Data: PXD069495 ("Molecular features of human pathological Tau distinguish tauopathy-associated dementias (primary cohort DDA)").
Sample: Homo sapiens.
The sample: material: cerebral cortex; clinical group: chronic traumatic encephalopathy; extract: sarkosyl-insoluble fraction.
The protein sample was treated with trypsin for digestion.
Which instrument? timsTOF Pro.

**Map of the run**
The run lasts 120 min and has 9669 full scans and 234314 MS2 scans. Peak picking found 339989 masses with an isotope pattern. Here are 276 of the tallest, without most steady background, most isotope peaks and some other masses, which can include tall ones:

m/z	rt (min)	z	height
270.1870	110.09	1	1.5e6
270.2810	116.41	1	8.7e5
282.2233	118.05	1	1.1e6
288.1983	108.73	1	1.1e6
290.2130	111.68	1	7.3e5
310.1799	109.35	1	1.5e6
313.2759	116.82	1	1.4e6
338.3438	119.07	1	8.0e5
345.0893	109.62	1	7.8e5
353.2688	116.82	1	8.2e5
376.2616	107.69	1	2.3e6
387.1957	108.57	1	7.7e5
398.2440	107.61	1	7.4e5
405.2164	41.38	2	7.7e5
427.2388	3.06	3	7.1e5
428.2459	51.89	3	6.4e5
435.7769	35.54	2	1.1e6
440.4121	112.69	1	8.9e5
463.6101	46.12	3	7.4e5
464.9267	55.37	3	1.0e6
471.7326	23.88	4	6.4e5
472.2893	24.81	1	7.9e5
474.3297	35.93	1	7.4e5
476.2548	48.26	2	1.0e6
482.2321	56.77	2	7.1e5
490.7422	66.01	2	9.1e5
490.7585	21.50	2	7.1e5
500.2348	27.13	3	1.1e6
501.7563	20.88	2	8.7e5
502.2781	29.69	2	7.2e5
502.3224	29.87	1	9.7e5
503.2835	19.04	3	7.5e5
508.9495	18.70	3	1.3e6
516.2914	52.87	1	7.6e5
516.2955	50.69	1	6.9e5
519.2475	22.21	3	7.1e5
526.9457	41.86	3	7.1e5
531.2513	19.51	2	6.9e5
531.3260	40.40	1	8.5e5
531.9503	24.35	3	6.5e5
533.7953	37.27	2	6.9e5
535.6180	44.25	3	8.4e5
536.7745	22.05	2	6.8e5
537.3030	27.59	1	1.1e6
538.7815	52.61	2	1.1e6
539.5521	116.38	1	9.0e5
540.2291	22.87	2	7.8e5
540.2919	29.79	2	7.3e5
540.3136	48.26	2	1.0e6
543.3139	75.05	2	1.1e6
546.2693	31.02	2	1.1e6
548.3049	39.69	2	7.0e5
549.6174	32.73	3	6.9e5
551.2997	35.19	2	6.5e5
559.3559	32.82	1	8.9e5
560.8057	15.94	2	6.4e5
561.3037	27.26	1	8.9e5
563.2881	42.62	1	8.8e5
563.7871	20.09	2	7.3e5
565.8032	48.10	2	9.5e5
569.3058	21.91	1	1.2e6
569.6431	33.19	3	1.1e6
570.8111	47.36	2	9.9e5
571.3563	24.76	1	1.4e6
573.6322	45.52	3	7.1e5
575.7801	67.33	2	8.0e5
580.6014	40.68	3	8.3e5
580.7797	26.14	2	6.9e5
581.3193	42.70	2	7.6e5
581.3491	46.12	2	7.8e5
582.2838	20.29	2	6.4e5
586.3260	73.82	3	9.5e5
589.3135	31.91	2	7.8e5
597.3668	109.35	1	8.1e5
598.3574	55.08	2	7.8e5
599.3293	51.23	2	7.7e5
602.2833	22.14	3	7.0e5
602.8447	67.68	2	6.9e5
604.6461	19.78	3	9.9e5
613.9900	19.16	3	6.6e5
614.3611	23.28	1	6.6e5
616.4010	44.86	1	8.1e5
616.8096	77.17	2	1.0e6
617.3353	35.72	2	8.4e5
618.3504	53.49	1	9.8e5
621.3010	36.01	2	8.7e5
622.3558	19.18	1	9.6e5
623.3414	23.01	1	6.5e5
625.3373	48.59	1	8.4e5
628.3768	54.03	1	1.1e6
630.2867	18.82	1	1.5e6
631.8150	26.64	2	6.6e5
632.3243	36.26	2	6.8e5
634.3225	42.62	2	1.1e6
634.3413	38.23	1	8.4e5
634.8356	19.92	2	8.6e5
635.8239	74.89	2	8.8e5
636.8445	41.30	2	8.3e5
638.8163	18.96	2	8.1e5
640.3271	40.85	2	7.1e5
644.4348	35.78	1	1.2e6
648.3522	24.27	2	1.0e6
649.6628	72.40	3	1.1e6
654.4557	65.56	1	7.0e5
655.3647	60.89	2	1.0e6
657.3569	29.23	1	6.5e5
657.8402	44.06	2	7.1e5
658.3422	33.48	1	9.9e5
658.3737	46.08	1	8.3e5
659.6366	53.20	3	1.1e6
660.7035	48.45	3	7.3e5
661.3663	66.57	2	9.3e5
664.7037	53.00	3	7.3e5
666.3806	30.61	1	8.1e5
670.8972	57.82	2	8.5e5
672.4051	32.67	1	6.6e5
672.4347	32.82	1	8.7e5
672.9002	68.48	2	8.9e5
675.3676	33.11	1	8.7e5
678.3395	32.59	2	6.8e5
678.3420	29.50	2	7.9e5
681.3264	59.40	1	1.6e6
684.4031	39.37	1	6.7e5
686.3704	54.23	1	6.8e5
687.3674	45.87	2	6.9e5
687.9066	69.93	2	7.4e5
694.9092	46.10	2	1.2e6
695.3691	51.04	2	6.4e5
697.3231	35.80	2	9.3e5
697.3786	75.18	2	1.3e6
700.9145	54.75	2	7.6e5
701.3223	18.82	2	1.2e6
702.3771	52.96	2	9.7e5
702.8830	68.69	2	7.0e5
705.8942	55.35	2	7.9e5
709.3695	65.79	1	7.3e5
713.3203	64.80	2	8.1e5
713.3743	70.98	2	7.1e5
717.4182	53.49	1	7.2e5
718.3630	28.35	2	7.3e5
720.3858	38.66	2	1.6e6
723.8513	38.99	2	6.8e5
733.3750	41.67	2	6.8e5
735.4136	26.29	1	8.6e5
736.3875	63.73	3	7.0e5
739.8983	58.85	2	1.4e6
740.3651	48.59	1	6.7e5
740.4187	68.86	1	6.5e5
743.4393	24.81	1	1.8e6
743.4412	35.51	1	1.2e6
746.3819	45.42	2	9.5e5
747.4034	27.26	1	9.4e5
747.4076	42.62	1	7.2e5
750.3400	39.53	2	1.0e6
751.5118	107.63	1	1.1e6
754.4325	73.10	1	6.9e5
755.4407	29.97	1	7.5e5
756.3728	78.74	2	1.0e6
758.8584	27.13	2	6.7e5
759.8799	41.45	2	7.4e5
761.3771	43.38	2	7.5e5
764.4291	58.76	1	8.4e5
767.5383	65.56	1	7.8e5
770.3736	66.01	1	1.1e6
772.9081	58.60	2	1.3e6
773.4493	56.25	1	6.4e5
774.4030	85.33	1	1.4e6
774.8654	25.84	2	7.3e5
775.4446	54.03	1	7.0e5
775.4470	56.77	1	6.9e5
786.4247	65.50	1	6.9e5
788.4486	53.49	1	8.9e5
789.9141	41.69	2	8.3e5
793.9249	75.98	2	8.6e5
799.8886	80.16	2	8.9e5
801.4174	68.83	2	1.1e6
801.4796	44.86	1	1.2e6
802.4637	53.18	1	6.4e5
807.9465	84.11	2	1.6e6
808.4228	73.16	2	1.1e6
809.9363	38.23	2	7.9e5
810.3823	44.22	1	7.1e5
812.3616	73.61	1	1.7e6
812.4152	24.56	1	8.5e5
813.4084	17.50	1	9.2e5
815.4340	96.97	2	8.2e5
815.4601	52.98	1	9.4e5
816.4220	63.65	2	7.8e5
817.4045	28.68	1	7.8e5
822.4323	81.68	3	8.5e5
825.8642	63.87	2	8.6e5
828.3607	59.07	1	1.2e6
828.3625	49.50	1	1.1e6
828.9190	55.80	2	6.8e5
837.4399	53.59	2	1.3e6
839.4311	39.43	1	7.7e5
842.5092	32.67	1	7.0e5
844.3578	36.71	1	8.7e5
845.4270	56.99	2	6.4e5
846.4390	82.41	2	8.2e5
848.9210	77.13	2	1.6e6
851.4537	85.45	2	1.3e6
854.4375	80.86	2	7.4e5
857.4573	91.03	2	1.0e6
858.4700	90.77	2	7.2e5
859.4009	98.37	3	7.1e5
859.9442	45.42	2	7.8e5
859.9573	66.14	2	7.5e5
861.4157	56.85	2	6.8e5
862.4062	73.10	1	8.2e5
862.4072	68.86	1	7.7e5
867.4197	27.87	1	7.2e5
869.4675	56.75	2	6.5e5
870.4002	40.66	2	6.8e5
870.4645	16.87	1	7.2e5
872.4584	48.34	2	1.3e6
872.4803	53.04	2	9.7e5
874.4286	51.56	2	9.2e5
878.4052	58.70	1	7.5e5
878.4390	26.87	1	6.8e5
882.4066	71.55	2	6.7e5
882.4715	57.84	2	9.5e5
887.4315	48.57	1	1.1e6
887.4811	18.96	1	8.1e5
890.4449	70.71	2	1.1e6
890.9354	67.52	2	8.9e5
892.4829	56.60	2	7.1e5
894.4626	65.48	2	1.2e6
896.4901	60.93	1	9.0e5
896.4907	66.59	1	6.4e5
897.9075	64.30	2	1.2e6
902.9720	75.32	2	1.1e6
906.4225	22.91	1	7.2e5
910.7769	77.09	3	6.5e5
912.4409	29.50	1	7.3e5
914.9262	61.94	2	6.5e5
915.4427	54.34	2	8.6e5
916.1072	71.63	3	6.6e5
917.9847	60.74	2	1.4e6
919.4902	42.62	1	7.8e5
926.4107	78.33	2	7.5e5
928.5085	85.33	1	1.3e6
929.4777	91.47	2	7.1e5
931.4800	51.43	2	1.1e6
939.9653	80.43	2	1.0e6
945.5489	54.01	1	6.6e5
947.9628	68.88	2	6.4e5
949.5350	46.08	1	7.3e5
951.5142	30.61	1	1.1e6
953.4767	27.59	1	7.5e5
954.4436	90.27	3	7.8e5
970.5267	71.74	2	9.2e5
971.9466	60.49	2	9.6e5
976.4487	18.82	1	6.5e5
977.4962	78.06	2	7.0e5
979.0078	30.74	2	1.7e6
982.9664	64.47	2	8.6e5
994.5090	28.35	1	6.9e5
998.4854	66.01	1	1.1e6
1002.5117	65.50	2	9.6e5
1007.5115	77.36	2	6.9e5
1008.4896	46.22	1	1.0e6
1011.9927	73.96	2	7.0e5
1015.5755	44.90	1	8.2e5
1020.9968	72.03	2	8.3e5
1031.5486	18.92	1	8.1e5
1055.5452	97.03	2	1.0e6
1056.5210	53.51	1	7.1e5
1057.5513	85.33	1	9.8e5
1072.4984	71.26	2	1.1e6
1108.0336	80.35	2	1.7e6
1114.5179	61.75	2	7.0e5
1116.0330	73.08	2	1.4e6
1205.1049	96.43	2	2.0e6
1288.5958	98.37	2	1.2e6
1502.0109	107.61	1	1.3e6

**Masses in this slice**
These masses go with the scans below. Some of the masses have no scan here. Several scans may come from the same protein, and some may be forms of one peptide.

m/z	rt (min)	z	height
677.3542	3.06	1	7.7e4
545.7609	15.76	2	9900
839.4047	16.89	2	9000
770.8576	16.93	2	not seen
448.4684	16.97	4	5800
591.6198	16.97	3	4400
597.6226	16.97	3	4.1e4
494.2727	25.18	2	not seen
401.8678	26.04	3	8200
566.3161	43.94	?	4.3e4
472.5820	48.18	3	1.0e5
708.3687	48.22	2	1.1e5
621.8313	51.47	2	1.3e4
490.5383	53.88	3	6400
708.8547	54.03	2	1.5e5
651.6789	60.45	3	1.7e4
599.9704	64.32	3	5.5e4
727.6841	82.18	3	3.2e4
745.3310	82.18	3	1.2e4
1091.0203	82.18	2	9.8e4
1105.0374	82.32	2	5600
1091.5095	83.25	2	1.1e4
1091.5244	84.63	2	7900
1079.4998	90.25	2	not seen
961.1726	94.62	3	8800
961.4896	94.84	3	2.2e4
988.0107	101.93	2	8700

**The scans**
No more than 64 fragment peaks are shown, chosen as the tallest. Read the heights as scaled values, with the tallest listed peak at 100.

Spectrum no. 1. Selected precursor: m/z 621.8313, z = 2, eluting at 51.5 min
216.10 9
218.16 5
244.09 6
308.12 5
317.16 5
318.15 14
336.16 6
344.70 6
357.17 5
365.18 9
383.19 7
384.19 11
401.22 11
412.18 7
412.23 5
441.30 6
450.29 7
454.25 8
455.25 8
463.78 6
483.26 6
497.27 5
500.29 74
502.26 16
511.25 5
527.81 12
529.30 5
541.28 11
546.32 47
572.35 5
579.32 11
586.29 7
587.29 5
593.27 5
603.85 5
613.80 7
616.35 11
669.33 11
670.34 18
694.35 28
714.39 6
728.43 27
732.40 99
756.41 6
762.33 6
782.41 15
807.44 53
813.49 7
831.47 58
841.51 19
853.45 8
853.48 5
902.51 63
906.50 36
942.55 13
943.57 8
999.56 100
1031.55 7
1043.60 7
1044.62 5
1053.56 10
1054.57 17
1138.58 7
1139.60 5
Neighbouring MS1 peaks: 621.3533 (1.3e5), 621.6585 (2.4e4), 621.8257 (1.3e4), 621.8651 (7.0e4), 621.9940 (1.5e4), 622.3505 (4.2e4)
Best candidate: NEPAVWSQLAK
Conf.: almost certain, 99%
Fragment matches: 546.32 [y5+], 732.40 [y6+], 831.47 [y7+], 902.51 [y8+], 999.56 [y9+], 500.29 [y9++], 244.09 [b2+], 412.18 [b4+], 511.25 [b5+], 529.30 [y5-NH3+], 714.39 [y6-H2O+], 216.10 [a2+], 384.19 [a4+], 483.26 [a5+], 541.28 [internal-PAVWS], 669.33 [internal-PAVWSQ]

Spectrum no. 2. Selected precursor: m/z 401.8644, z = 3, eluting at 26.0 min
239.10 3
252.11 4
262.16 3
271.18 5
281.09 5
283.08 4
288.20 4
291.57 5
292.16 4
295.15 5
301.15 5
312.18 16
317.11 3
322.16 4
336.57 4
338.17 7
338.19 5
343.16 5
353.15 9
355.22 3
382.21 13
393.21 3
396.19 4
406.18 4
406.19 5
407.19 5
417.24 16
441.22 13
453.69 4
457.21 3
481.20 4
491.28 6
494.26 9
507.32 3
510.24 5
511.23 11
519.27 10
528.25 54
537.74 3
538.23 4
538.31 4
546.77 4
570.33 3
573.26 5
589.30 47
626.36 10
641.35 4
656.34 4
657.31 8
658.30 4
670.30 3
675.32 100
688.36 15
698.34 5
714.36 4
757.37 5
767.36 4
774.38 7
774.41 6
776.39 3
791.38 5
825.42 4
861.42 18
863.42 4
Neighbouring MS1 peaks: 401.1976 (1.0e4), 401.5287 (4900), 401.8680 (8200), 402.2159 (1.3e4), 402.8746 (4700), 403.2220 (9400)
Best candidate: LDNSVFSEHR
Conf.: almost certain, 99%
Fragment matches: 312.18 [y2+], 441.22 [y3+], 528.25 [y4+], 675.32 [y5+], 338.17 [y5++], 774.38 [y6+], 861.42 [y7+], 343.16 [b3+], 295.15 [y2-NH3+], 510.24 [y4-H2O+], 511.23 [y4-NH3+], 657.31 [y5-H2O+], 658.30 [y5-NH3+], 757.37 [y6-NH3+], 396.19 [parent-NH3+++], 301.15 [internal-NSV]

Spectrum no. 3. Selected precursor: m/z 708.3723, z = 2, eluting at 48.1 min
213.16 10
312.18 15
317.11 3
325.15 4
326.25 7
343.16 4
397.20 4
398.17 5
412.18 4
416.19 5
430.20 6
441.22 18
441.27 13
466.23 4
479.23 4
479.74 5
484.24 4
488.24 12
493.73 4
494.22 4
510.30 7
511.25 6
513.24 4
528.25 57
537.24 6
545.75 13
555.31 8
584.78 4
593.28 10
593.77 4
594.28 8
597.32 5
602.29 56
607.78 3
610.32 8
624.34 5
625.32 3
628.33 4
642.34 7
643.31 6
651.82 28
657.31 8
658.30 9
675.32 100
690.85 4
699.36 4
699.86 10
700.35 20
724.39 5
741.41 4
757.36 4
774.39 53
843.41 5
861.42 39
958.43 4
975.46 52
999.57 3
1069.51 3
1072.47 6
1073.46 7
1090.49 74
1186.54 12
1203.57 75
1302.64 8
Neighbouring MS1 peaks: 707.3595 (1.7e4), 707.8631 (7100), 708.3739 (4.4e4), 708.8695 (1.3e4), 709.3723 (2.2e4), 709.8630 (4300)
Relative to scan 2, this peptide measures about 212.16 Da heavier. Shared peaks include that scan's y2+, y3+, y4+, y5+, y6+ and y7+. Shifted by that mass: scan 2's b3+ to 555.31 (b5+ here).
Best candidate: IVLDNSVFSEHR
Conf.: almost certain, 99%
Fragment matches: 312.18 [y2+], 441.22 [y3+], 528.25 [y4+], 675.32 [y5+], 774.39 [y6+], 861.42 [y7+], 975.46 [y8+], 488.24 [y8++], 1090.49 [y9+], 545.75 [y9++], 1203.57 [y10+], 602.29 [y10++], 1302.64 [y11+], 651.82 [y11++], 213.16 [b2+], 326.25 [b3+], 441.27 [b4+], 555.31 [b5+], 642.34 [b6+], 741.41 [b7+], 657.31 [y5-H2O+], 658.30 [y5-NH3+], 757.36 [y6-NH3+], 843.41 [y7-H2O+], 958.43 [y8-NH3+], 479.23 [y8-H2O++], 1072.47 [y9-H2O+], 1073.46 [y9-NH3+], 537.24 [y9-NH3++], 1186.54 [y10-NH3+], 593.28 [y10-H2O++], 593.77 [y10-NH3++], 643.31 [y11-NH3++], 624.34 [b6-H2O+], 625.32 [b6-NH3+], 724.39 [b7-NH3+], 699.36 [parent-H2O++], 699.86 [parent-NH3++], 317.11 [internal-DNS], 343.16 [internal-LDN], 430.20 [internal-LDNS]

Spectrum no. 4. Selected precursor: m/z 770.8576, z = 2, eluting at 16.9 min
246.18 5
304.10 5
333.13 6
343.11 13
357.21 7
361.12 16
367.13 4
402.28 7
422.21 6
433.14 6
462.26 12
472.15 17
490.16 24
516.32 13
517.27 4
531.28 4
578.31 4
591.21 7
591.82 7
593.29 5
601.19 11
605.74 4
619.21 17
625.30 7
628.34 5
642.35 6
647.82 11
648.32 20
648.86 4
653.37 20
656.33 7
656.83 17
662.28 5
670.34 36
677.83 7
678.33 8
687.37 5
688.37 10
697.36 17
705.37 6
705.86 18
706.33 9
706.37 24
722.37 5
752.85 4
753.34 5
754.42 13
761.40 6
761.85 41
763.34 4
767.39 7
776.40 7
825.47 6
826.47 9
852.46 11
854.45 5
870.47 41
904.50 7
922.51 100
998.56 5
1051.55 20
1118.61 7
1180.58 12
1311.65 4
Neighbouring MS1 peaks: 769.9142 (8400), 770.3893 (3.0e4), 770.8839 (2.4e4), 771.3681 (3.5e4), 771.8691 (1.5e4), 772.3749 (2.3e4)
Best candidate: EGC[Propionamide]EEPATHNALAK
Conf.: almost certain, 99%
Fragment matches: 402.28 [y4+], 516.32 [y5+], 653.37 [y6+], 754.42 [y7+], 825.47 [y8+], 922.51 [y9+], 1051.55 [y10+], 1180.58 [y11+], 677.83 [y12++], 706.33 [y13++], 361.12 [b3+], 490.16 [b4+], 619.21 [b5+], 605.74 [b11++], 662.28 [b12++], 904.50 [y9-H2O+], 517.27 [y10-H2O++], 343.11 [b3-H2O+], 472.15 [b4-H2O+], 601.19 [b5-H2O+], 333.13 [a3+], 591.21 [a5+], 761.85 [parent-H2O++], 304.10 [internal-C[Propionamide]E], 433.14 [internal-C[Propionamide]EE]

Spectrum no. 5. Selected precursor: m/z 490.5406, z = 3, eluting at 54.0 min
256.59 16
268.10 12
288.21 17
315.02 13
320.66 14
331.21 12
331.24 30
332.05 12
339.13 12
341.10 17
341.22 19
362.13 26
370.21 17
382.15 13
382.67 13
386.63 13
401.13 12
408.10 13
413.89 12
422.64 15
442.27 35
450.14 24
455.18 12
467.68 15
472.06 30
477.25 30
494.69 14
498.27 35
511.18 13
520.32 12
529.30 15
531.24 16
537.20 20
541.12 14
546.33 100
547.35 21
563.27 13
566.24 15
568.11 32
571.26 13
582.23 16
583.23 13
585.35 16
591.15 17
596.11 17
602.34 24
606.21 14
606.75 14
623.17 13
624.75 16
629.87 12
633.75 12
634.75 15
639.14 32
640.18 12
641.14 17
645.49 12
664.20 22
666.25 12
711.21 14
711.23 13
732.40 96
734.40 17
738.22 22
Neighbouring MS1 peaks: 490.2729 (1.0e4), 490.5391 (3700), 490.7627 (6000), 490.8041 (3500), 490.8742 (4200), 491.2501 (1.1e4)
Best candidate: C[Propionamide]NEPAVWSQLAK + an iron(III) ion in place of three protons (+52.911 Da) (site open)
Conf.: about even, 40%
Fragment matches: 331.24 [y3+], 546.33 [y5+], 732.40 [y6+], 568.11 [b4+], 639.14 [b5+], 738.22 [b6+], 442.27 [y4-NH3+], 529.30 [y5-NH3+]

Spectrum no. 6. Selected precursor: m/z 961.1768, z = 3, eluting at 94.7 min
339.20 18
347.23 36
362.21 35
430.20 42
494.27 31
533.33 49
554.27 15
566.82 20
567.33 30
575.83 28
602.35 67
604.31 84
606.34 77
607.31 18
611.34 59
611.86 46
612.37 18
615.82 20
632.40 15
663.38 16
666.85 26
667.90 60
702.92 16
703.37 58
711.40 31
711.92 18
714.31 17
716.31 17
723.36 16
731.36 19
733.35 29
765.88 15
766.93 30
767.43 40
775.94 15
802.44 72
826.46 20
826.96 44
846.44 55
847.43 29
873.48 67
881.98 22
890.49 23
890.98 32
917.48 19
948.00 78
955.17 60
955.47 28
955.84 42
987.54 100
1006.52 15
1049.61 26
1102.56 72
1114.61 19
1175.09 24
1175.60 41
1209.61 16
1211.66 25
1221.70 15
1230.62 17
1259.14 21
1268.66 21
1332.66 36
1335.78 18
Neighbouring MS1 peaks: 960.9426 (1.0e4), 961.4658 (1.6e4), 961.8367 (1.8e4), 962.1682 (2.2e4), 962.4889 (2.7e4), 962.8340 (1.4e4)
Best candidate: RPLIDQVVQTALSETQDPEEVSVTVK
Conf.: almost certain, 98%
Fragment matches: 347.23 [y3+], 533.33 [y5+], 632.40 [y6+], 890.49 [y8+], 987.54 [y9+], 494.27 [y9++], 1102.56 [y10+], 1230.62 [y11+], 615.82 [y11++], 362.21 [b6++], 1049.61 [b9+], 575.83 [b10++], 1221.70 [b11+], 611.34 [b11++], 667.90 [b12++], 711.40 [b13++], 775.94 [b14++], 826.46 [b15++], 948.00 [b17++], 1175.09 [b21++], 607.31 [y11-NH3++], 765.88 [y14-NH3++], 566.82 [b10-H2O++], 567.33 [b10-NH3++], 602.35 [b11-H2O++], 766.93 [b14-H2O++], 767.43 [b14-NH3++], 881.98 [b16-NH3++], 1209.61 [b22-H2O++], 1259.14 [b23-H2O++], 955.17 [parent-H2O+++], 1175.60 [b21++ iso1]
Probably co-isolated: LQDAFSAIGQNADLDLPQIAVVGGQSAGK (3+, m/z 961.83): 604.31 [y7+], 703.37 [y8+], 733.35 [b7+], 802.44 [y9+], 846.44 [b8+], 873.48 [y10+]

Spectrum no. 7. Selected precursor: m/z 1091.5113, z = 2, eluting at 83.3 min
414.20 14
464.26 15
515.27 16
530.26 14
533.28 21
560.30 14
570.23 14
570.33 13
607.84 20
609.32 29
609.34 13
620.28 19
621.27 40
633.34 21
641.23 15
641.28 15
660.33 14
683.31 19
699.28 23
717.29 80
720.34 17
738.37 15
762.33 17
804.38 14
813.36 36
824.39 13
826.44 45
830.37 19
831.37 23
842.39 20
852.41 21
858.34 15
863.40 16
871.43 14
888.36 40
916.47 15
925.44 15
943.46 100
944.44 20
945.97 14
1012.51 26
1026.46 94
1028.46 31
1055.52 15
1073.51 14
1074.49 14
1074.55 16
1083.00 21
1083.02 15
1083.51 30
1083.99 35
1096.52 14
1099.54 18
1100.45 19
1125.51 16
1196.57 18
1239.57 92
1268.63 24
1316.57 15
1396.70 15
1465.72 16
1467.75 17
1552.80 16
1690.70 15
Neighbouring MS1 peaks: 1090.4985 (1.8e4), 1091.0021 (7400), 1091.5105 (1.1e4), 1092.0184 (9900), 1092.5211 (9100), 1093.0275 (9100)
Best candidate: GQC[Propionamide]DLELINVC[Propionamide]NEN[Deamidated]SLFK
Conf.: more likely than not, 65%
Fragment matches: 609.32 [y5+], 738.37 [y6+], 852.41 [y7+], 1026.46 [y8+], 1239.57 [y10+], 1465.72 [y12+], 717.29 [b6+], 830.37 [b7+], 943.46 [b8+], 570.23 [b5-H2O+], 699.28 [b6-H2O+], 925.44 [b8-H2O+], 1083.00 [parent-NH3++], 1083.51 [parent-NH3++ iso1]

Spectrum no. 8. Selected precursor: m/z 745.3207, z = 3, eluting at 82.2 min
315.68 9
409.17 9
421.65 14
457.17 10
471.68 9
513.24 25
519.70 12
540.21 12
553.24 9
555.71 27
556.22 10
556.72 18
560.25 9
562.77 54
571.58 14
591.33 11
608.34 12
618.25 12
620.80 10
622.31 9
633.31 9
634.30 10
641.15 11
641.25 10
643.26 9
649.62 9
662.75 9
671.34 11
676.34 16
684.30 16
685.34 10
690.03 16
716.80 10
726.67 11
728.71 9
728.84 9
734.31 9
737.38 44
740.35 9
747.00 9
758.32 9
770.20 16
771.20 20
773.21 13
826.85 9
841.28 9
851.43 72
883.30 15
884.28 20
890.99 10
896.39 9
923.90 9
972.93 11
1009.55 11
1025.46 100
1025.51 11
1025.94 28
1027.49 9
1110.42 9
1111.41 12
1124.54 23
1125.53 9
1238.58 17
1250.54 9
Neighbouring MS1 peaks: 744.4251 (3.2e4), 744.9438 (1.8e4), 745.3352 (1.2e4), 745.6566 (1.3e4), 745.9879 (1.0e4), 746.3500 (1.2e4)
Best candidate: GQC[Propionamide]DLELINVC[Propionamide]NENSLFK, carrying an iron(III) ion in place of three protons (+52.911 Da) at an undetermined site
Conf.: highly likely, 90%
Fragment matches: 608.34 [y5+], 737.38 [y6+], 851.43 [y7+], 1025.46 [y8+], 513.24 [y8++], 1124.54 [y9+], 562.77 [y9++], 1238.58 [y10+], 676.34 [y11++], 641.15 [b5+], 770.20 [b6+], 883.30 [b7+], 1110.42 [b9+]

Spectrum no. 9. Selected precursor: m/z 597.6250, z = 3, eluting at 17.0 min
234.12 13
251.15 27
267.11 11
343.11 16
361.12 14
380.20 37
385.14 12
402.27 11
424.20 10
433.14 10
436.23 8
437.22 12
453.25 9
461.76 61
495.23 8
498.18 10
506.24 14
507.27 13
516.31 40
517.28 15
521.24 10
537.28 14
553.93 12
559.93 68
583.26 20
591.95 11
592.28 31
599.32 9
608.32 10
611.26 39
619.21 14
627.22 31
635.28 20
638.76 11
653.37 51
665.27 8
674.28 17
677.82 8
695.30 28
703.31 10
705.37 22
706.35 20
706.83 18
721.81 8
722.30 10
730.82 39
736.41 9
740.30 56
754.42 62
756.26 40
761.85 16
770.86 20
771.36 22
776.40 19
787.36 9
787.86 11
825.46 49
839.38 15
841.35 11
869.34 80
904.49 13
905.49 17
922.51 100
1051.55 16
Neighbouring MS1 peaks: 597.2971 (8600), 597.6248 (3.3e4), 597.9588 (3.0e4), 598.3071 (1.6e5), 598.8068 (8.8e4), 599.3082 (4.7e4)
Relative to scan 4, the neutral mass is about 250.15 Da heavier. Shared peaks include scan 4's y4+, y5+, y6+, y7+, y8+, y9+, y10+ and y12++. Moved by the same mass, divided by the ion's charge: scan 4's b3+ to 611.26 (b5+ here), b4+ to 740.30 (b6+ here), b5+ to 869.34 (b7+ here), b11++ to 730.82 (b13++ here), b12++ to 787.36 (b14++ here).
Best candidate: IHEGC[Propionamide]EEPATHNALAK
Conf.: almost certain, 99%
Fragment matches: 402.27 [y4+], 516.31 [y5+], 653.37 [y6+], 754.42 [y7+], 825.46 [y8+], 922.51 [y9+], 461.76 [y9++], 1051.55 [y10+], 677.82 [y12++], 770.86 [y14++], 839.38 [y15++], 559.93 [y15+++], 251.15 [b2+], 380.20 [b3+], 437.22 [b4+], 611.26 [b5+], 740.30 [b6+], 869.34 [b7+], 695.30 [b12++], 730.82 [b13++], 787.36 [b14++], 736.41 [y7-H2O+], 904.49 [y9-H2O+], 905.49 [y9-NH3+], 517.28 [y10-H2O++], 761.85 [y14-H2O++], 721.81 [b13-H2O++], 583.26 [a5+], 841.35 [a7+], 591.95 [parent-NH3+++], 267.11 [internal-HE], 424.20 [internal-ATHN], 433.14 [internal-C[Propionamide]EE], 436.23 [internal-HNAL], 498.18 [internal-HEGC[Propionamide]], 521.24 [internal-PATHN], 592.28 [internal-PATHNA], 722.30 [b13-H2O++ iso1], 771.36 [y14++ iso1], 787.86 [b14++ iso1]

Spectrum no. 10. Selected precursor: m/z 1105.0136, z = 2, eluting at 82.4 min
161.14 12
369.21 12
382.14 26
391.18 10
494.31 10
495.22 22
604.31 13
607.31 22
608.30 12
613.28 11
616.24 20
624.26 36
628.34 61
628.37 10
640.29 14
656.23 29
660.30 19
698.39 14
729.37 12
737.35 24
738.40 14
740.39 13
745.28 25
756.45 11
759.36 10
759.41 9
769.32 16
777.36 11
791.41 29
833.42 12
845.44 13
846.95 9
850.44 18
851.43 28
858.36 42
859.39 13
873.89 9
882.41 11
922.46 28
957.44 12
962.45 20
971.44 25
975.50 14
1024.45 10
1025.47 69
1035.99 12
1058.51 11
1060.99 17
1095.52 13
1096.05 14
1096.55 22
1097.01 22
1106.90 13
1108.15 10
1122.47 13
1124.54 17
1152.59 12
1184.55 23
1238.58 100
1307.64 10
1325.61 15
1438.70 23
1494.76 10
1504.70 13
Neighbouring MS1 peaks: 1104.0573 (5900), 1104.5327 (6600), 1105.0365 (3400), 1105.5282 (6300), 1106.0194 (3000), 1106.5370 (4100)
Best candidate: [Formyl]-GQC[Propionamide]DLELINVC[Propionamide]NENSLFK
Conf.: about even, 40%
Fragment matches: 494.31 [y4+], 851.43 [y7+], 1025.47 [y8+], 1124.54 [y9+], 1238.58 [y10+], 616.24 [b5+], 745.28 [b6+], 858.36 [b7+], 971.44 [b8+], 1184.55 [b10+], 833.42 [y7-H2O+], 845.44 [y14-NH3++]

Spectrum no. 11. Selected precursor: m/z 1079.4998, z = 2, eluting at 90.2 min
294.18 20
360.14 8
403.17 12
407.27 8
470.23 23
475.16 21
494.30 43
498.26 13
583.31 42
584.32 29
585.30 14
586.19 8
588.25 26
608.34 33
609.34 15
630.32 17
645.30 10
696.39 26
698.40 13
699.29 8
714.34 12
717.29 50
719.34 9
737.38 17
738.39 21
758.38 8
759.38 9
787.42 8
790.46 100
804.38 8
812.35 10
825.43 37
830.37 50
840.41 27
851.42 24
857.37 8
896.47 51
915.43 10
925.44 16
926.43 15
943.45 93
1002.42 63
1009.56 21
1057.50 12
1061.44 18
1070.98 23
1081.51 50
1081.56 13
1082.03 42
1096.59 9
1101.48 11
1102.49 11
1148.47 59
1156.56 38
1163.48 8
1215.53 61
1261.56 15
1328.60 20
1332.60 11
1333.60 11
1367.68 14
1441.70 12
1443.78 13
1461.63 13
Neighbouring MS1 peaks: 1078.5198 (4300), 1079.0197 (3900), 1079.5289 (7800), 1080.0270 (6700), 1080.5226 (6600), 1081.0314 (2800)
Against scan 8, this peptide measures about 75.96 Da lighter. Shared peaks include scan 8's y5+, y6+ and y7+.
Best candidate: GQC[Propionamide]DLELINVC[Trioxidation]NENSLFK
Conf.: highly likely, 90%
Fragment matches: 294.18 [y2+], 407.27 [y3+], 494.30 [y4+], 608.34 [y5+], 737.38 [y6+], 851.42 [y7+], 1002.42 [y8+], 1101.48 [y9+], 1215.53 [y10+], 1328.60 [y11+], 1441.70 [y12+], 360.14 [b3+], 475.16 [b4+], 588.25 [b5+], 717.29 [b6+], 830.37 [b7+], 943.45 [b8+], 1057.50 [b9+], 1156.56 [b10+], 699.29 [b6-H2O+], 812.35 [b7-H2O+], 925.44 [b8-H2O+], 926.43 [b8-NH3+], 1070.98 [parent-NH3++], 1102.49 [y9+ iso1]

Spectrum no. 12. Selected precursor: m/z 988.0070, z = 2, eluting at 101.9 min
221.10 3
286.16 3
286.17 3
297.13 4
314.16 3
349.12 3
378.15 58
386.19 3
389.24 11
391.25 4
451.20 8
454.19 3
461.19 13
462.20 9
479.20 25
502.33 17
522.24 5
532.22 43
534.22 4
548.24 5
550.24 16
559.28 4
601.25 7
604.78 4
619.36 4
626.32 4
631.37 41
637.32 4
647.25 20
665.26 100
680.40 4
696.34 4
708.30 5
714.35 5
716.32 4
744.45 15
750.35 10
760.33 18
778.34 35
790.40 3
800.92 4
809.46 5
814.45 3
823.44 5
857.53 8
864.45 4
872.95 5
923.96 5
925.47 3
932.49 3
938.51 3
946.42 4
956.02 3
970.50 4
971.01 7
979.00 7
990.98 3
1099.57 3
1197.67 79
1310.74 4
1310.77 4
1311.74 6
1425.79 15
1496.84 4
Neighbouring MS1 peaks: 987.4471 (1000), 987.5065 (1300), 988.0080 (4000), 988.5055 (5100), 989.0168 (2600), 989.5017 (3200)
Best candidate: [Formyl]-AFMTADLPNELIELLEK
Conf.: highly likely, 90%
Fragment matches: 389.24 [y3+], 502.33 [y4+], 631.37 [y5+], 744.45 [y6+], 857.53 [y7+], 1197.67 [y10+], 1310.77 [y11+], 1425.79 [y12+], 1496.84 [y13+], 938.51 [y16++], 378.15 [b3+], 479.20 [b4+], 550.24 [b5+], 665.26 [b6+], 778.34 [b7+], 461.19 [b4-H2O+], 532.22 [b5-H2O+], 647.25 [b6-H2O+], 760.33 [b7-H2O+], 451.20 [a4+], 522.24 [a5+], 750.35 [a7+], 979.00 [parent-H2O++]

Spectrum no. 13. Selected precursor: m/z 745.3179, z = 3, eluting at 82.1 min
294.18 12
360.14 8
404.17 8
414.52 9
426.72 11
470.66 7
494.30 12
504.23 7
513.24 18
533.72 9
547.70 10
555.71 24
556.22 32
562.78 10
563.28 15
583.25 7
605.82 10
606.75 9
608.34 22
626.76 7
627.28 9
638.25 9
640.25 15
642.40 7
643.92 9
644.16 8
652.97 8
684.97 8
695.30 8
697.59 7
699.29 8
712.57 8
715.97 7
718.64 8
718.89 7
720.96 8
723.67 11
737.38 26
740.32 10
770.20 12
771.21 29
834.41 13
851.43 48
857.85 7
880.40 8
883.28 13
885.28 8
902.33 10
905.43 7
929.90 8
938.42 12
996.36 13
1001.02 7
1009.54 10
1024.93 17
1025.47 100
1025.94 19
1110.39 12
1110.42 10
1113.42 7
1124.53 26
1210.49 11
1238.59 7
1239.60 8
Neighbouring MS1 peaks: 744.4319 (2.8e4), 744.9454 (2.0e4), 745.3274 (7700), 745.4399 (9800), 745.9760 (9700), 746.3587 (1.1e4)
The same precursor as scan 8 and at about the same time. A modification may sit on another residue here, which would move the fragments between the two sites. The peaks in common include that scan's y5+, y6+, y7+, y8+, y8++, y9+, y9++ and y10+.
Best candidate: GQC[Propionamide]DLELINVC[Propionamide]NENSLFK with an iron(III) ion in place of three protons (+52.911 Da); the site is not settled
Conf.: highly likely, 90%
Fragment matches: 294.18 [y2+], 494.30 [y4+], 608.34 [y5+], 737.38 [y6+], 851.43 [y7+], 1025.47 [y8+], 513.24 [y8++], 1124.53 [y9+], 562.78 [y9++], 1238.59 [y10+], 880.40 [y14++], 1024.93 [y16++], 360.14 [b3+], 770.20 [b6+], 883.28 [b7+], 996.36 [b8+], 1110.42 [b9+], 834.41 [y7-NH3+], 504.23 [y8-H2O++]

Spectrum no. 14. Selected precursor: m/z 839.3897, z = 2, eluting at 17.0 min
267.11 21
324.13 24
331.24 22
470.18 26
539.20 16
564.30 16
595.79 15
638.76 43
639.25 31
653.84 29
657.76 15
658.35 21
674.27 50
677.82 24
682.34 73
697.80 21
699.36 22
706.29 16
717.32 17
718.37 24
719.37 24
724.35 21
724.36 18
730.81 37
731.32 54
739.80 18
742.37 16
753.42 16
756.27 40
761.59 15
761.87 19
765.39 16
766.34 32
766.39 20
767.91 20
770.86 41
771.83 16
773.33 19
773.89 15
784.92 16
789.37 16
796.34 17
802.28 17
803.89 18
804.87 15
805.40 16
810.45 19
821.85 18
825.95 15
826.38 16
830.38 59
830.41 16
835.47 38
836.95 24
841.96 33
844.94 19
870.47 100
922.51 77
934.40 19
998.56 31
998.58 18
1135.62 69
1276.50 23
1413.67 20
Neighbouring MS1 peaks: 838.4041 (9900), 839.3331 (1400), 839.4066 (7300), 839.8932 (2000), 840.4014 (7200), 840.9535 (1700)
Against scan 9, this peptide measures about 113.09 Da lighter. Shared peaks include scan 9's y9+, y12++ and y14++. Shifted by that mass, divided by the ion's charge: that scan's b3+ to 267.11 (b2+ here), b4+ to 324.13 (b3+ here), b7+ to 756.27 (b6+ here), b12++ to 638.76 (b11++ here), b13++ to 674.27 (b12++ here).
Best candidate: HEGC[Propionamide]EEPATHNALAK
Conf.: almost certain, 99%
Fragment matches: 331.24 [y3+], 922.51 [y9+], 677.82 [y12++], 770.86 [y14++], 267.11 [b2+], 324.13 [b3+], 756.27 [b6+], 1276.50 [b11+], 638.76 [b11++], 674.27 [b12++], 730.81 [b13++], 766.34 [b14++], 761.87 [y14-H2O++], 830.38 [parent-H2O++], 731.32 [b13++ iso1]

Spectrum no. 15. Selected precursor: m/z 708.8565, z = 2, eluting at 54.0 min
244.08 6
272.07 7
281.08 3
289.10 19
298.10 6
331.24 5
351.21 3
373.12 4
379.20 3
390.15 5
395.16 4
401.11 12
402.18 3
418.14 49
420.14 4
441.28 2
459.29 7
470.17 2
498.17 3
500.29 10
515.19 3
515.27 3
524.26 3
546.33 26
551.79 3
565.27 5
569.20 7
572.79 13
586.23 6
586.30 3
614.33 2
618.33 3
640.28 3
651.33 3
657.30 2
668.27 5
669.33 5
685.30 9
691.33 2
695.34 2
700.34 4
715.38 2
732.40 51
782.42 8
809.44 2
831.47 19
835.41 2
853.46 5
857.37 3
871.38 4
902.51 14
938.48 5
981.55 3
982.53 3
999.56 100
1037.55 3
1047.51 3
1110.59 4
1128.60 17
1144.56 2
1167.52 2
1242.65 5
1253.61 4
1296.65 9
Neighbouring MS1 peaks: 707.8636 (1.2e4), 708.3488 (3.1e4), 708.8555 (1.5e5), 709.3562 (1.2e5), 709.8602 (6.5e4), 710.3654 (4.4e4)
Relative to scan 1, the neutral mass is about 174.05 Da heavier. The peaks in common include scan 1's y5+, y6+, y7+, y8+, y9+ and y9++. Shifted by that mass: scan 1's b2+ to 418.14 (b3+ here), b4+ to 586.23 (b5+ here), b5+ to 685.30 (b6+ here).
Best candidate: C[Propionamide]NEPAVWSQLAK
Conf.: almost certain, 99%
Fragment matches: 331.24 [y3+], 459.29 [y4+], 546.33 [y5+], 732.40 [y6+], 831.47 [y7+], 902.51 [y8+], 999.56 [y9+], 500.29 [y9++], 1128.60 [y10+], 1242.65 [y11+], 289.10 [b2+], 418.14 [b3+], 515.19 [b4+], 586.23 [b5+], 685.30 [b6+], 871.38 [b7+], 441.28 [y4-H2O+], 715.38 [y6-NH3+], 981.55 [y9-H2O+], 982.53 [y9-NH3+], 1110.59 [y10-H2O+], 272.07 [b2-NH3+], 401.11 [b3-NH3+], 498.17 [b4-NH3+], 569.20 [b5-NH3+], 668.27 [b6-NH3+], 390.15 [a3+], 657.30 [a6+], 700.34 [parent-NH3++], 402.18 [internal-WSQ], 515.27 [internal-WSQL], 669.33 [internal-PAVWSQ]

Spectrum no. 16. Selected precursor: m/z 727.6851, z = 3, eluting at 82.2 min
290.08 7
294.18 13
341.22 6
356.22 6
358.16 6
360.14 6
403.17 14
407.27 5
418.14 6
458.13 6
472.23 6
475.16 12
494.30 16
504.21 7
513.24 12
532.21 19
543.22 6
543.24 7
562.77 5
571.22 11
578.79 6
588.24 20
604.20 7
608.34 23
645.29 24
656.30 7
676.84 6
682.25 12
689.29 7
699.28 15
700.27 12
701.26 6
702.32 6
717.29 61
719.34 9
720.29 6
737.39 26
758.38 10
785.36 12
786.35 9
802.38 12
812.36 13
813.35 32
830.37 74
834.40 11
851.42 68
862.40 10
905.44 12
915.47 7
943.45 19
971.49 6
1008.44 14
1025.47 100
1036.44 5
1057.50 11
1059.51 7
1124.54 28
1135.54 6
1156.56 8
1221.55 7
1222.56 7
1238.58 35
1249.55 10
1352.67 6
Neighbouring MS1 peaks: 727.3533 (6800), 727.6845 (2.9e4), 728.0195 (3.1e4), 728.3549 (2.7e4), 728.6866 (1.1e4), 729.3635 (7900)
Against scan 11, the neutral mass is about 23.05 Da heavier. The peaks in common include that scan's b9+, b10+, y2+, y3+, y4+, y5+, y6+ and y7+. Moved by the same mass: scan 11's y8+ to 1025.47, y9+ to 1124.54, y10+ to 1238.58.
Best candidate: GQC[Propionamide]DLELINVC[Propionamide]NENSLFK
Conf.: almost certain, 99%
Fragment matches: 294.18 [y2+], 407.27 [y3+], 494.30 [y4+], 608.34 [y5+], 737.39 [y6+], 851.42 [y7+], 1025.47 [y8+], 513.24 [y8++], 1124.54 [y9+], 562.77 [y9++], 1238.58 [y10+], 360.14 [b3+], 475.16 [b4+], 588.24 [b5+], 717.29 [b6+], 830.37 [b7+], 943.45 [b8+], 1057.50 [b9+], 1156.56 [b10+], 834.40 [y7-NH3+], 1008.44 [y8-NH3+], 1221.55 [y10-NH3+], 458.13 [b4-NH3+], 571.22 [b5-NH3+], 699.28 [b6-H2O+], 700.27 [b6-NH3+], 812.36 [b7-H2O+], 813.35 [b7-NH3+], 689.29 [a6+], 290.08 [internal-C[Propionamide]D], 341.22 [internal-LIN], 356.22 [internal-LEL], 358.16 [internal-DLE], 403.17 [internal-C[Propionamide]DL], 418.14 [internal-QC[Propionamide]D], 532.21 [internal-C[Propionamide]DLE], 1222.56 [y10-NH3+ iso1]

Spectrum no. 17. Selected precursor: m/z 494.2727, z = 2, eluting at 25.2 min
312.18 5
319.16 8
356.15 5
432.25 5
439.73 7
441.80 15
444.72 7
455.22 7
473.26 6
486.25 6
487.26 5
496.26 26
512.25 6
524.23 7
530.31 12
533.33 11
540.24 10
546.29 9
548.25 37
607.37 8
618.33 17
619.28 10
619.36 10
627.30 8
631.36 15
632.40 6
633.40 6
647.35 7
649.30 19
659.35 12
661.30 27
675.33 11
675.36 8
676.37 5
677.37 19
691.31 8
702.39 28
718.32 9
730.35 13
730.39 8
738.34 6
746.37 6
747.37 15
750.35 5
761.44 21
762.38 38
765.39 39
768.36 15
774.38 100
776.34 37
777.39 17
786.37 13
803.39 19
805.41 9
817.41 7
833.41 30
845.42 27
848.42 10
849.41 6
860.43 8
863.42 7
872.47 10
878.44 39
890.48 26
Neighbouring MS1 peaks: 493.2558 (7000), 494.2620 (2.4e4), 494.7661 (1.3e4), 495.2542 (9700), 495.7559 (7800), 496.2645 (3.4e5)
Relative to scan 6, the neutral mass is about 1893.98 Da lighter. The peaks in common include that scan's y5+, y6+ and y8+.
Best candidate: PEEVSVTVK
Conf.: more likely than not, 75%
Fragment matches: 533.33 [y5+], 632.40 [y6+], 761.44 [y7+], 890.48 [y8+], 356.15 [b3+], 455.22 [b4+], 872.47 [y8-H2O+], 524.23 [b5-H2O+]

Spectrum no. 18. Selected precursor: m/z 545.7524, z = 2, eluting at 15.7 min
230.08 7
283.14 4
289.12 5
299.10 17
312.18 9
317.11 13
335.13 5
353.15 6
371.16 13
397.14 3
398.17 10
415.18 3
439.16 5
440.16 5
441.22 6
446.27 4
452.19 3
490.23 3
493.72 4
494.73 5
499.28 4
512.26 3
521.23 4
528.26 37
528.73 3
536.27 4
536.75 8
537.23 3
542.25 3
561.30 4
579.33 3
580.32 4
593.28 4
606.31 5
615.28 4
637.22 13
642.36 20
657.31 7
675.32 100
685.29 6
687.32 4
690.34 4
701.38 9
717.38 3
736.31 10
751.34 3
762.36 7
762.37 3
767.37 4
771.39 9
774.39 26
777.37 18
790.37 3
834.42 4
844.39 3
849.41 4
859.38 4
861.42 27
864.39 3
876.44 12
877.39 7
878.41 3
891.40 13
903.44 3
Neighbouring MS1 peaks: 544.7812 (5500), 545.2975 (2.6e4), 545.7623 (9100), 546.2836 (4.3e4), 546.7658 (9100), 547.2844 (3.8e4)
Relative to scan 2, this peptide measures about 113.08 Da lighter. The peaks in common include scan 2's y2+, y3+, y4+, y5+, y6+ and y7+. Shifted by that mass: scan 2's b3+ to 230.08 (b2+ here).
Best candidate: DNSVFSEHR
Conf.: almost certain, 99%
Fragment matches: 312.18 [y2+], 441.22 [y3+], 528.26 [y4+], 675.32 [y5+], 774.39 [y6+], 861.42 [y7+], 230.08 [b2+], 317.11 [b3+], 657.31 [y5-H2O+], 844.39 [y7-NH3+], 299.10 [b3-H2O+], 398.17 [b4-H2O+], 289.12 [a3+], 536.75 [parent-H2O++], 537.23 [parent-NH3++]

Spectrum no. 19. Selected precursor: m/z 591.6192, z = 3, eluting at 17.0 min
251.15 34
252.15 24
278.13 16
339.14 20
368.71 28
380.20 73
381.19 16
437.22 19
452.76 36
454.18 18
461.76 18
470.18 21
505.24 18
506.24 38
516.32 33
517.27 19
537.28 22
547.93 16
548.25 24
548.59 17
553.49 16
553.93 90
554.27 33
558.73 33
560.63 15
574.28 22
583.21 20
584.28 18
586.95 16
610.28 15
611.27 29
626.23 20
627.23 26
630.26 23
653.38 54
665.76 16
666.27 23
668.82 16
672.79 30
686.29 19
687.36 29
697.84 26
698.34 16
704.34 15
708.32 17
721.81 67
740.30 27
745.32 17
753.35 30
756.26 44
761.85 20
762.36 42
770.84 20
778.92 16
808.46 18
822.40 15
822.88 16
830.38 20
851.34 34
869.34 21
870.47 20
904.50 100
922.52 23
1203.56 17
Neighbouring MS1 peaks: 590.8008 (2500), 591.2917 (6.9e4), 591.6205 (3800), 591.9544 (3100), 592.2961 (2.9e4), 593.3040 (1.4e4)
Compared with scan 9, the neutral mass is about 18.02 Da lighter. Shared peaks include that scan's b2+, b3+, b4+, b5+, b6+, b7+, y5+ and y6+. Moved by the same mass, divided by the ion's charge: that scan's b12++ to 686.29, b13++ to 721.81, y9+ to 904.50, y9++ to 452.76, y12++ to 668.82.
Best candidate: IHEGC[Propionamide]EEPAT[Dehydrated]HNALAK
Conf.: highly likely, 90%
Fragment matches: 516.32 [y5+], 653.38 [y6+], 368.71 [y7++], 904.50 [y9+], 452.76 [y9++], 517.27 [y10++], 668.82 [y12++], 761.85 [y14++], 830.38 [y15++], 553.93 [y15+++], 251.15 [b2+], 380.20 [b3+], 437.22 [b4+], 611.27 [b5+], 740.30 [b6+], 869.34 [b7+], 686.29 [b12++], 721.81 [b13++], 753.35 [y14-NH3++], 851.34 [b7-H2O+]

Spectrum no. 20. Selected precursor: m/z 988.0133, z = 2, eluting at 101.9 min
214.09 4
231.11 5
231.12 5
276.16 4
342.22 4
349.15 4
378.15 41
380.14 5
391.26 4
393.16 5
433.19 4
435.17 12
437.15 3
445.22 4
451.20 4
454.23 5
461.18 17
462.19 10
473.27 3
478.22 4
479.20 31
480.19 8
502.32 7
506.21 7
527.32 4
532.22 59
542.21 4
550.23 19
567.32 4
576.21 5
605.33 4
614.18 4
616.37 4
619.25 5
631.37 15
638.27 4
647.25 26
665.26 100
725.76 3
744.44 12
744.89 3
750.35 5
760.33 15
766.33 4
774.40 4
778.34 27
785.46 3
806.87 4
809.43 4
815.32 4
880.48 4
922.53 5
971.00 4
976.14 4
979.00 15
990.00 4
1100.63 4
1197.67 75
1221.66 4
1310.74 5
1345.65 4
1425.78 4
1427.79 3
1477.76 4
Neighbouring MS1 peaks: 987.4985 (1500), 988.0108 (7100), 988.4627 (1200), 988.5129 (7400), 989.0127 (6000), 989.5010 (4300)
Same precursor as scan 12 and at about the same time. Shared peaks include scan 12's b6+, b7+, y4+, y5+, y6+, y10+, y11+ and y12+.
Best candidate: [Formyl]-AFMTADLPNELIELLEK
Conf.: highly likely, 90%
Fragment matches: 276.16 [y2+], 502.32 [y4+], 631.37 [y5+], 744.44 [y6+], 1100.63 [y9+], 1197.67 [y10+], 1310.74 [y11+], 1425.78 [y12+], 378.15 [b3+], 479.20 [b4+], 550.23 [b5+], 665.26 [b6+], 778.34 [b7+], 461.18 [b4-H2O+], 532.22 [b5-H2O+], 647.25 [b6-H2O+], 760.33 [b7-H2O+], 451.20 [a4+], 750.35 [a7+], 979.00 [parent-H2O++], 454.23 [internal-LPNE], 567.32 [internal-PNELI]

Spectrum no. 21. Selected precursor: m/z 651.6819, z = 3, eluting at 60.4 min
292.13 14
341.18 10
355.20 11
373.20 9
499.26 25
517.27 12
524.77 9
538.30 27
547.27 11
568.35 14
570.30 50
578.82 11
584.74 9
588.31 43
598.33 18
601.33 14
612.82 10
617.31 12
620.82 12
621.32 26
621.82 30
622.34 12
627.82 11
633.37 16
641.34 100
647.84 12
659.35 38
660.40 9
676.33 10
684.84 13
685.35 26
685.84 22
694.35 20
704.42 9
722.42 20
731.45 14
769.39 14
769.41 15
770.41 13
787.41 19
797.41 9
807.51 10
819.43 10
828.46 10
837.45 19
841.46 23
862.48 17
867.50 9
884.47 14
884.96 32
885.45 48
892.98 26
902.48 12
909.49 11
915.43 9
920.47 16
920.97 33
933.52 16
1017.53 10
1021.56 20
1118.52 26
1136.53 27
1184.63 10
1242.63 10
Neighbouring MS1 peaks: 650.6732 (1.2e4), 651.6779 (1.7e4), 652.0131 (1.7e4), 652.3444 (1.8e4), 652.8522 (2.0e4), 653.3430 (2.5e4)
Best candidate: LASTLVHLGEYQAAVD[Dehydrated]GAR
Conf.: more likely than not, 65%
Lower-ranked matches: LASTLVHLGE[Dehydrated]YQAAVDGAR, less likely, 5%
Localization is not certain.
Fragment matches for the first candidate: 499.26 [y5+], 570.30 [y6+], 641.34 [y7+], 769.39 [y8+], 1118.52 [y11+], 684.84 [y13++], 884.96 [y17++], 920.47 [y18++], 373.20 [b4+], 722.42 [b7+], 1021.56 [b10+], 1184.63 [b11+], 915.43 [y9-NH3+], 676.33 [y13-NH3++], 355.20 [b4-H2O+], 704.42 [b7-H2O+], 647.84 [b12-H2O++], 885.45 [y17++ iso1], 920.97 [y18++ iso1]

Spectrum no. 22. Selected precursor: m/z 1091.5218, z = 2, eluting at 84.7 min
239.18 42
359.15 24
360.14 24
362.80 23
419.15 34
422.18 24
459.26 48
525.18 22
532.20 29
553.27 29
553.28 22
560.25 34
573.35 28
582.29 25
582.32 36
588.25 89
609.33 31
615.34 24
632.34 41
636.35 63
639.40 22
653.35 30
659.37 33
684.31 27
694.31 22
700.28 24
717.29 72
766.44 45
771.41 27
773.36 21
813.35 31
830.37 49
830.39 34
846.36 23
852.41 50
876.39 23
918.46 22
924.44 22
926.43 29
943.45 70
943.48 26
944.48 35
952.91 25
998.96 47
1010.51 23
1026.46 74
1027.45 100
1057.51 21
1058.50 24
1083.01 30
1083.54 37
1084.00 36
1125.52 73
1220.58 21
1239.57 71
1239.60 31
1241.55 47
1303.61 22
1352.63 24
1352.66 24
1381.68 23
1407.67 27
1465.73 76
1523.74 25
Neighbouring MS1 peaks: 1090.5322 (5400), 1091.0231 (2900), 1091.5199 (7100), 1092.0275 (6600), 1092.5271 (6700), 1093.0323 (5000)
Relative to scan 16, the neutral mass is about 1.00 Da heavier. Shared peaks include that scan's b3+, b5+, b6+, b7+, b8+ and b9+. Shifted by that mass: scan 16's y5+ to 609.33, y7+ to 852.41, y8+ to 1026.46, y9+ to 1125.52, y10+ to 1239.57.
Best candidate: GQC[Propionamide]DLELINVC[Propionamide]NEN[Deamidated]SLFK
Conf.: highly likely, 90%
Fragment matches: 609.33 [y5+], 852.41 [y7+], 1026.46 [y8+], 1125.52 [y9+], 1239.57 [y10+], 1352.66 [y11+], 1465.73 [y12+], 998.96 [y16++], 360.14 [b3+], 588.25 [b5+], 717.29 [b6+], 830.37 [b7+], 943.45 [b8+], 1057.51 [b9+], 813.35 [b7-NH3+], 926.43 [b8-NH3+], 560.25 [a5+], 1083.01 [parent-NH3++]

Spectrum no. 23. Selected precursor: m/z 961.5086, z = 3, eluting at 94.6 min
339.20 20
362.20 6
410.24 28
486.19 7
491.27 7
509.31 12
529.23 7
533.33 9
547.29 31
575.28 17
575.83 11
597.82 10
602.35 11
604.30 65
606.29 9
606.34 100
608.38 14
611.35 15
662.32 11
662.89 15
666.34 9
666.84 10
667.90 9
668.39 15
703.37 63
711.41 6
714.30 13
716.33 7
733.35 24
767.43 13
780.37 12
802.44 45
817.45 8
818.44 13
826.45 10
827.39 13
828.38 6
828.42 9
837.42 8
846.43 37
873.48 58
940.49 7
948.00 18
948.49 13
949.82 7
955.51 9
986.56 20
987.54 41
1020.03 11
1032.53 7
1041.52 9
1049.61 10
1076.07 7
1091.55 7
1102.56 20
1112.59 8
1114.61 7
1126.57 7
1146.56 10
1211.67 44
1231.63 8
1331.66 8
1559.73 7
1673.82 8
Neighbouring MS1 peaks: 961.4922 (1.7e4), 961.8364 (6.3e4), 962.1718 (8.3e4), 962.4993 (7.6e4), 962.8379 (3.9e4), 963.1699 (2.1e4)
Best candidate: RPLIDQVVQTALSETQDPEEVSVTVK at M+1
Conf.: more likely than not, 80%
Lower-ranked matches: RPLIDQVVQTALSETQ[Deamidated]DPEEVSVTVK, less likely, 10%
The 1 Da shift has two readings: isotope or deamidation.
Fragment matches for the first candidate: 533.33 [y5+], 987.54 [y9+], 1102.56 [y10+], 1331.66 [y12+], 666.34 [y12++], 362.20 [b6++], 1049.61 [b9+], 575.83 [b10++], 611.35 [b11++], 667.90 [b12++], 711.41 [b13++], 826.45 [b15++], 948.00 [b17++], 602.35 [b11-H2O++], 767.43 [b14-NH3++], 817.45 [b15-H2O++], 955.51 [parent-NH3+++], 666.84 [y12++ iso1]

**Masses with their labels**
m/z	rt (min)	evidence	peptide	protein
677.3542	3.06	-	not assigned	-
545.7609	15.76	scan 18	DNSVFSEHR	CLTC (or a close relative)
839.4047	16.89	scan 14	HEGC[Propionamide]EEPATHNALAK	CLTC
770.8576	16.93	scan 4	EGC[Propionamide]EEPATHNALAK	CLTC (or a close relative)
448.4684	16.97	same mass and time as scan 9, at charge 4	IHEGC[Propionamide]EEPATHNALAK	CLTC
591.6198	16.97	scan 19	IHEGC[Propionamide]EEPAT[Dehydrated]HNALAK	CLTC
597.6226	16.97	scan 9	IHEGC[Propionamide]EEPATHNALAK	CLTC
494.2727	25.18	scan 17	PEEVSVTVK (uncertain)	CLTC, if the peptide is right
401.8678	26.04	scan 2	LDNSVFSEHR	CLTC (or a close relative)
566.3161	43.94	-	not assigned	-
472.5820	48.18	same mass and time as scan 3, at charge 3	IVLDNSVFSEHR	CLTC (or a close relative)
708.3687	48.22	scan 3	IVLDNSVFSEHR	CLTC (or a close relative)
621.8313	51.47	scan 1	NEPAVWSQLAK	CLTC
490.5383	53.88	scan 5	C[Propionamide]NEPAVWSQLAK, carrying an iron(III) ion in place of three protons (+52.911 Da) at an undetermined site (only a guess)	CLTC, if the peptide is right
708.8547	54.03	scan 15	C[Propionamide]NEPAVWSQLAK	CLTC
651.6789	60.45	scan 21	LASTLVHLGEYQAAVD[Dehydrated]GAR (uncertain)	CLTC, if the peptide is right
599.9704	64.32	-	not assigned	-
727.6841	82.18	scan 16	GQC[Propionamide]DLELINVC[Propionamide]NENSLFK	CLTC
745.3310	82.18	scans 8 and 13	GQC[Propionamide]DLELINVC[Propionamide]NENSLFK and an iron(III) ion in place of three protons (+52.911 Da), position not fixed by the fragments	CLTC
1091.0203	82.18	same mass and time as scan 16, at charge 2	GQC[Propionamide]DLELINVC[Propionamide]NENSLFK	CLTC
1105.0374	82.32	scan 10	[Formyl]-GQC[Propionamide]DLELINVC[Propionamide]NENSLFK (only a guess)	CLTC, if the peptide is right
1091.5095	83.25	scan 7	GQC[Propionamide]DLELINVC[Propionamide]NEN[Deamidated]SLFK (uncertain)	CLTC, if the peptide is right
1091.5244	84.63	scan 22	GQC[Propionamide]DLELINVC[Propionamide]NEN[Deamidated]SLFK	CLTC
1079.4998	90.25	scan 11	GQC[Propionamide]DLELINVC[Trioxidation]NENSLFK	CLTC
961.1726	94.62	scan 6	RPLIDQVVQTALSETQDPEEVSVTVK	CLTC
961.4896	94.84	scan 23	RPLIDQVVQTALSETQDPEEVSVTVK at M+1 (uncertain)	CLTC
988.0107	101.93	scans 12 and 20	[Formyl]-AFMTADLPNELIELLEK	CLTC (or a close relative)

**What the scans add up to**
- Scans 1, 2, 3, 4, 6, 8, 9, 11, 12, 13, 14, 15, 16, 18, 19, 20, 22 and 23: 11 peptides of Clathrin heavy chain 1 (CLTC, Q00610). These scans cover residues 866-881, 924-941, 968-1022 and 1102-1113 of its 1675 residues. 5 of the peptides could also come from a close relative. Scans 5, 7, 10, 17 and 21 may belong here too.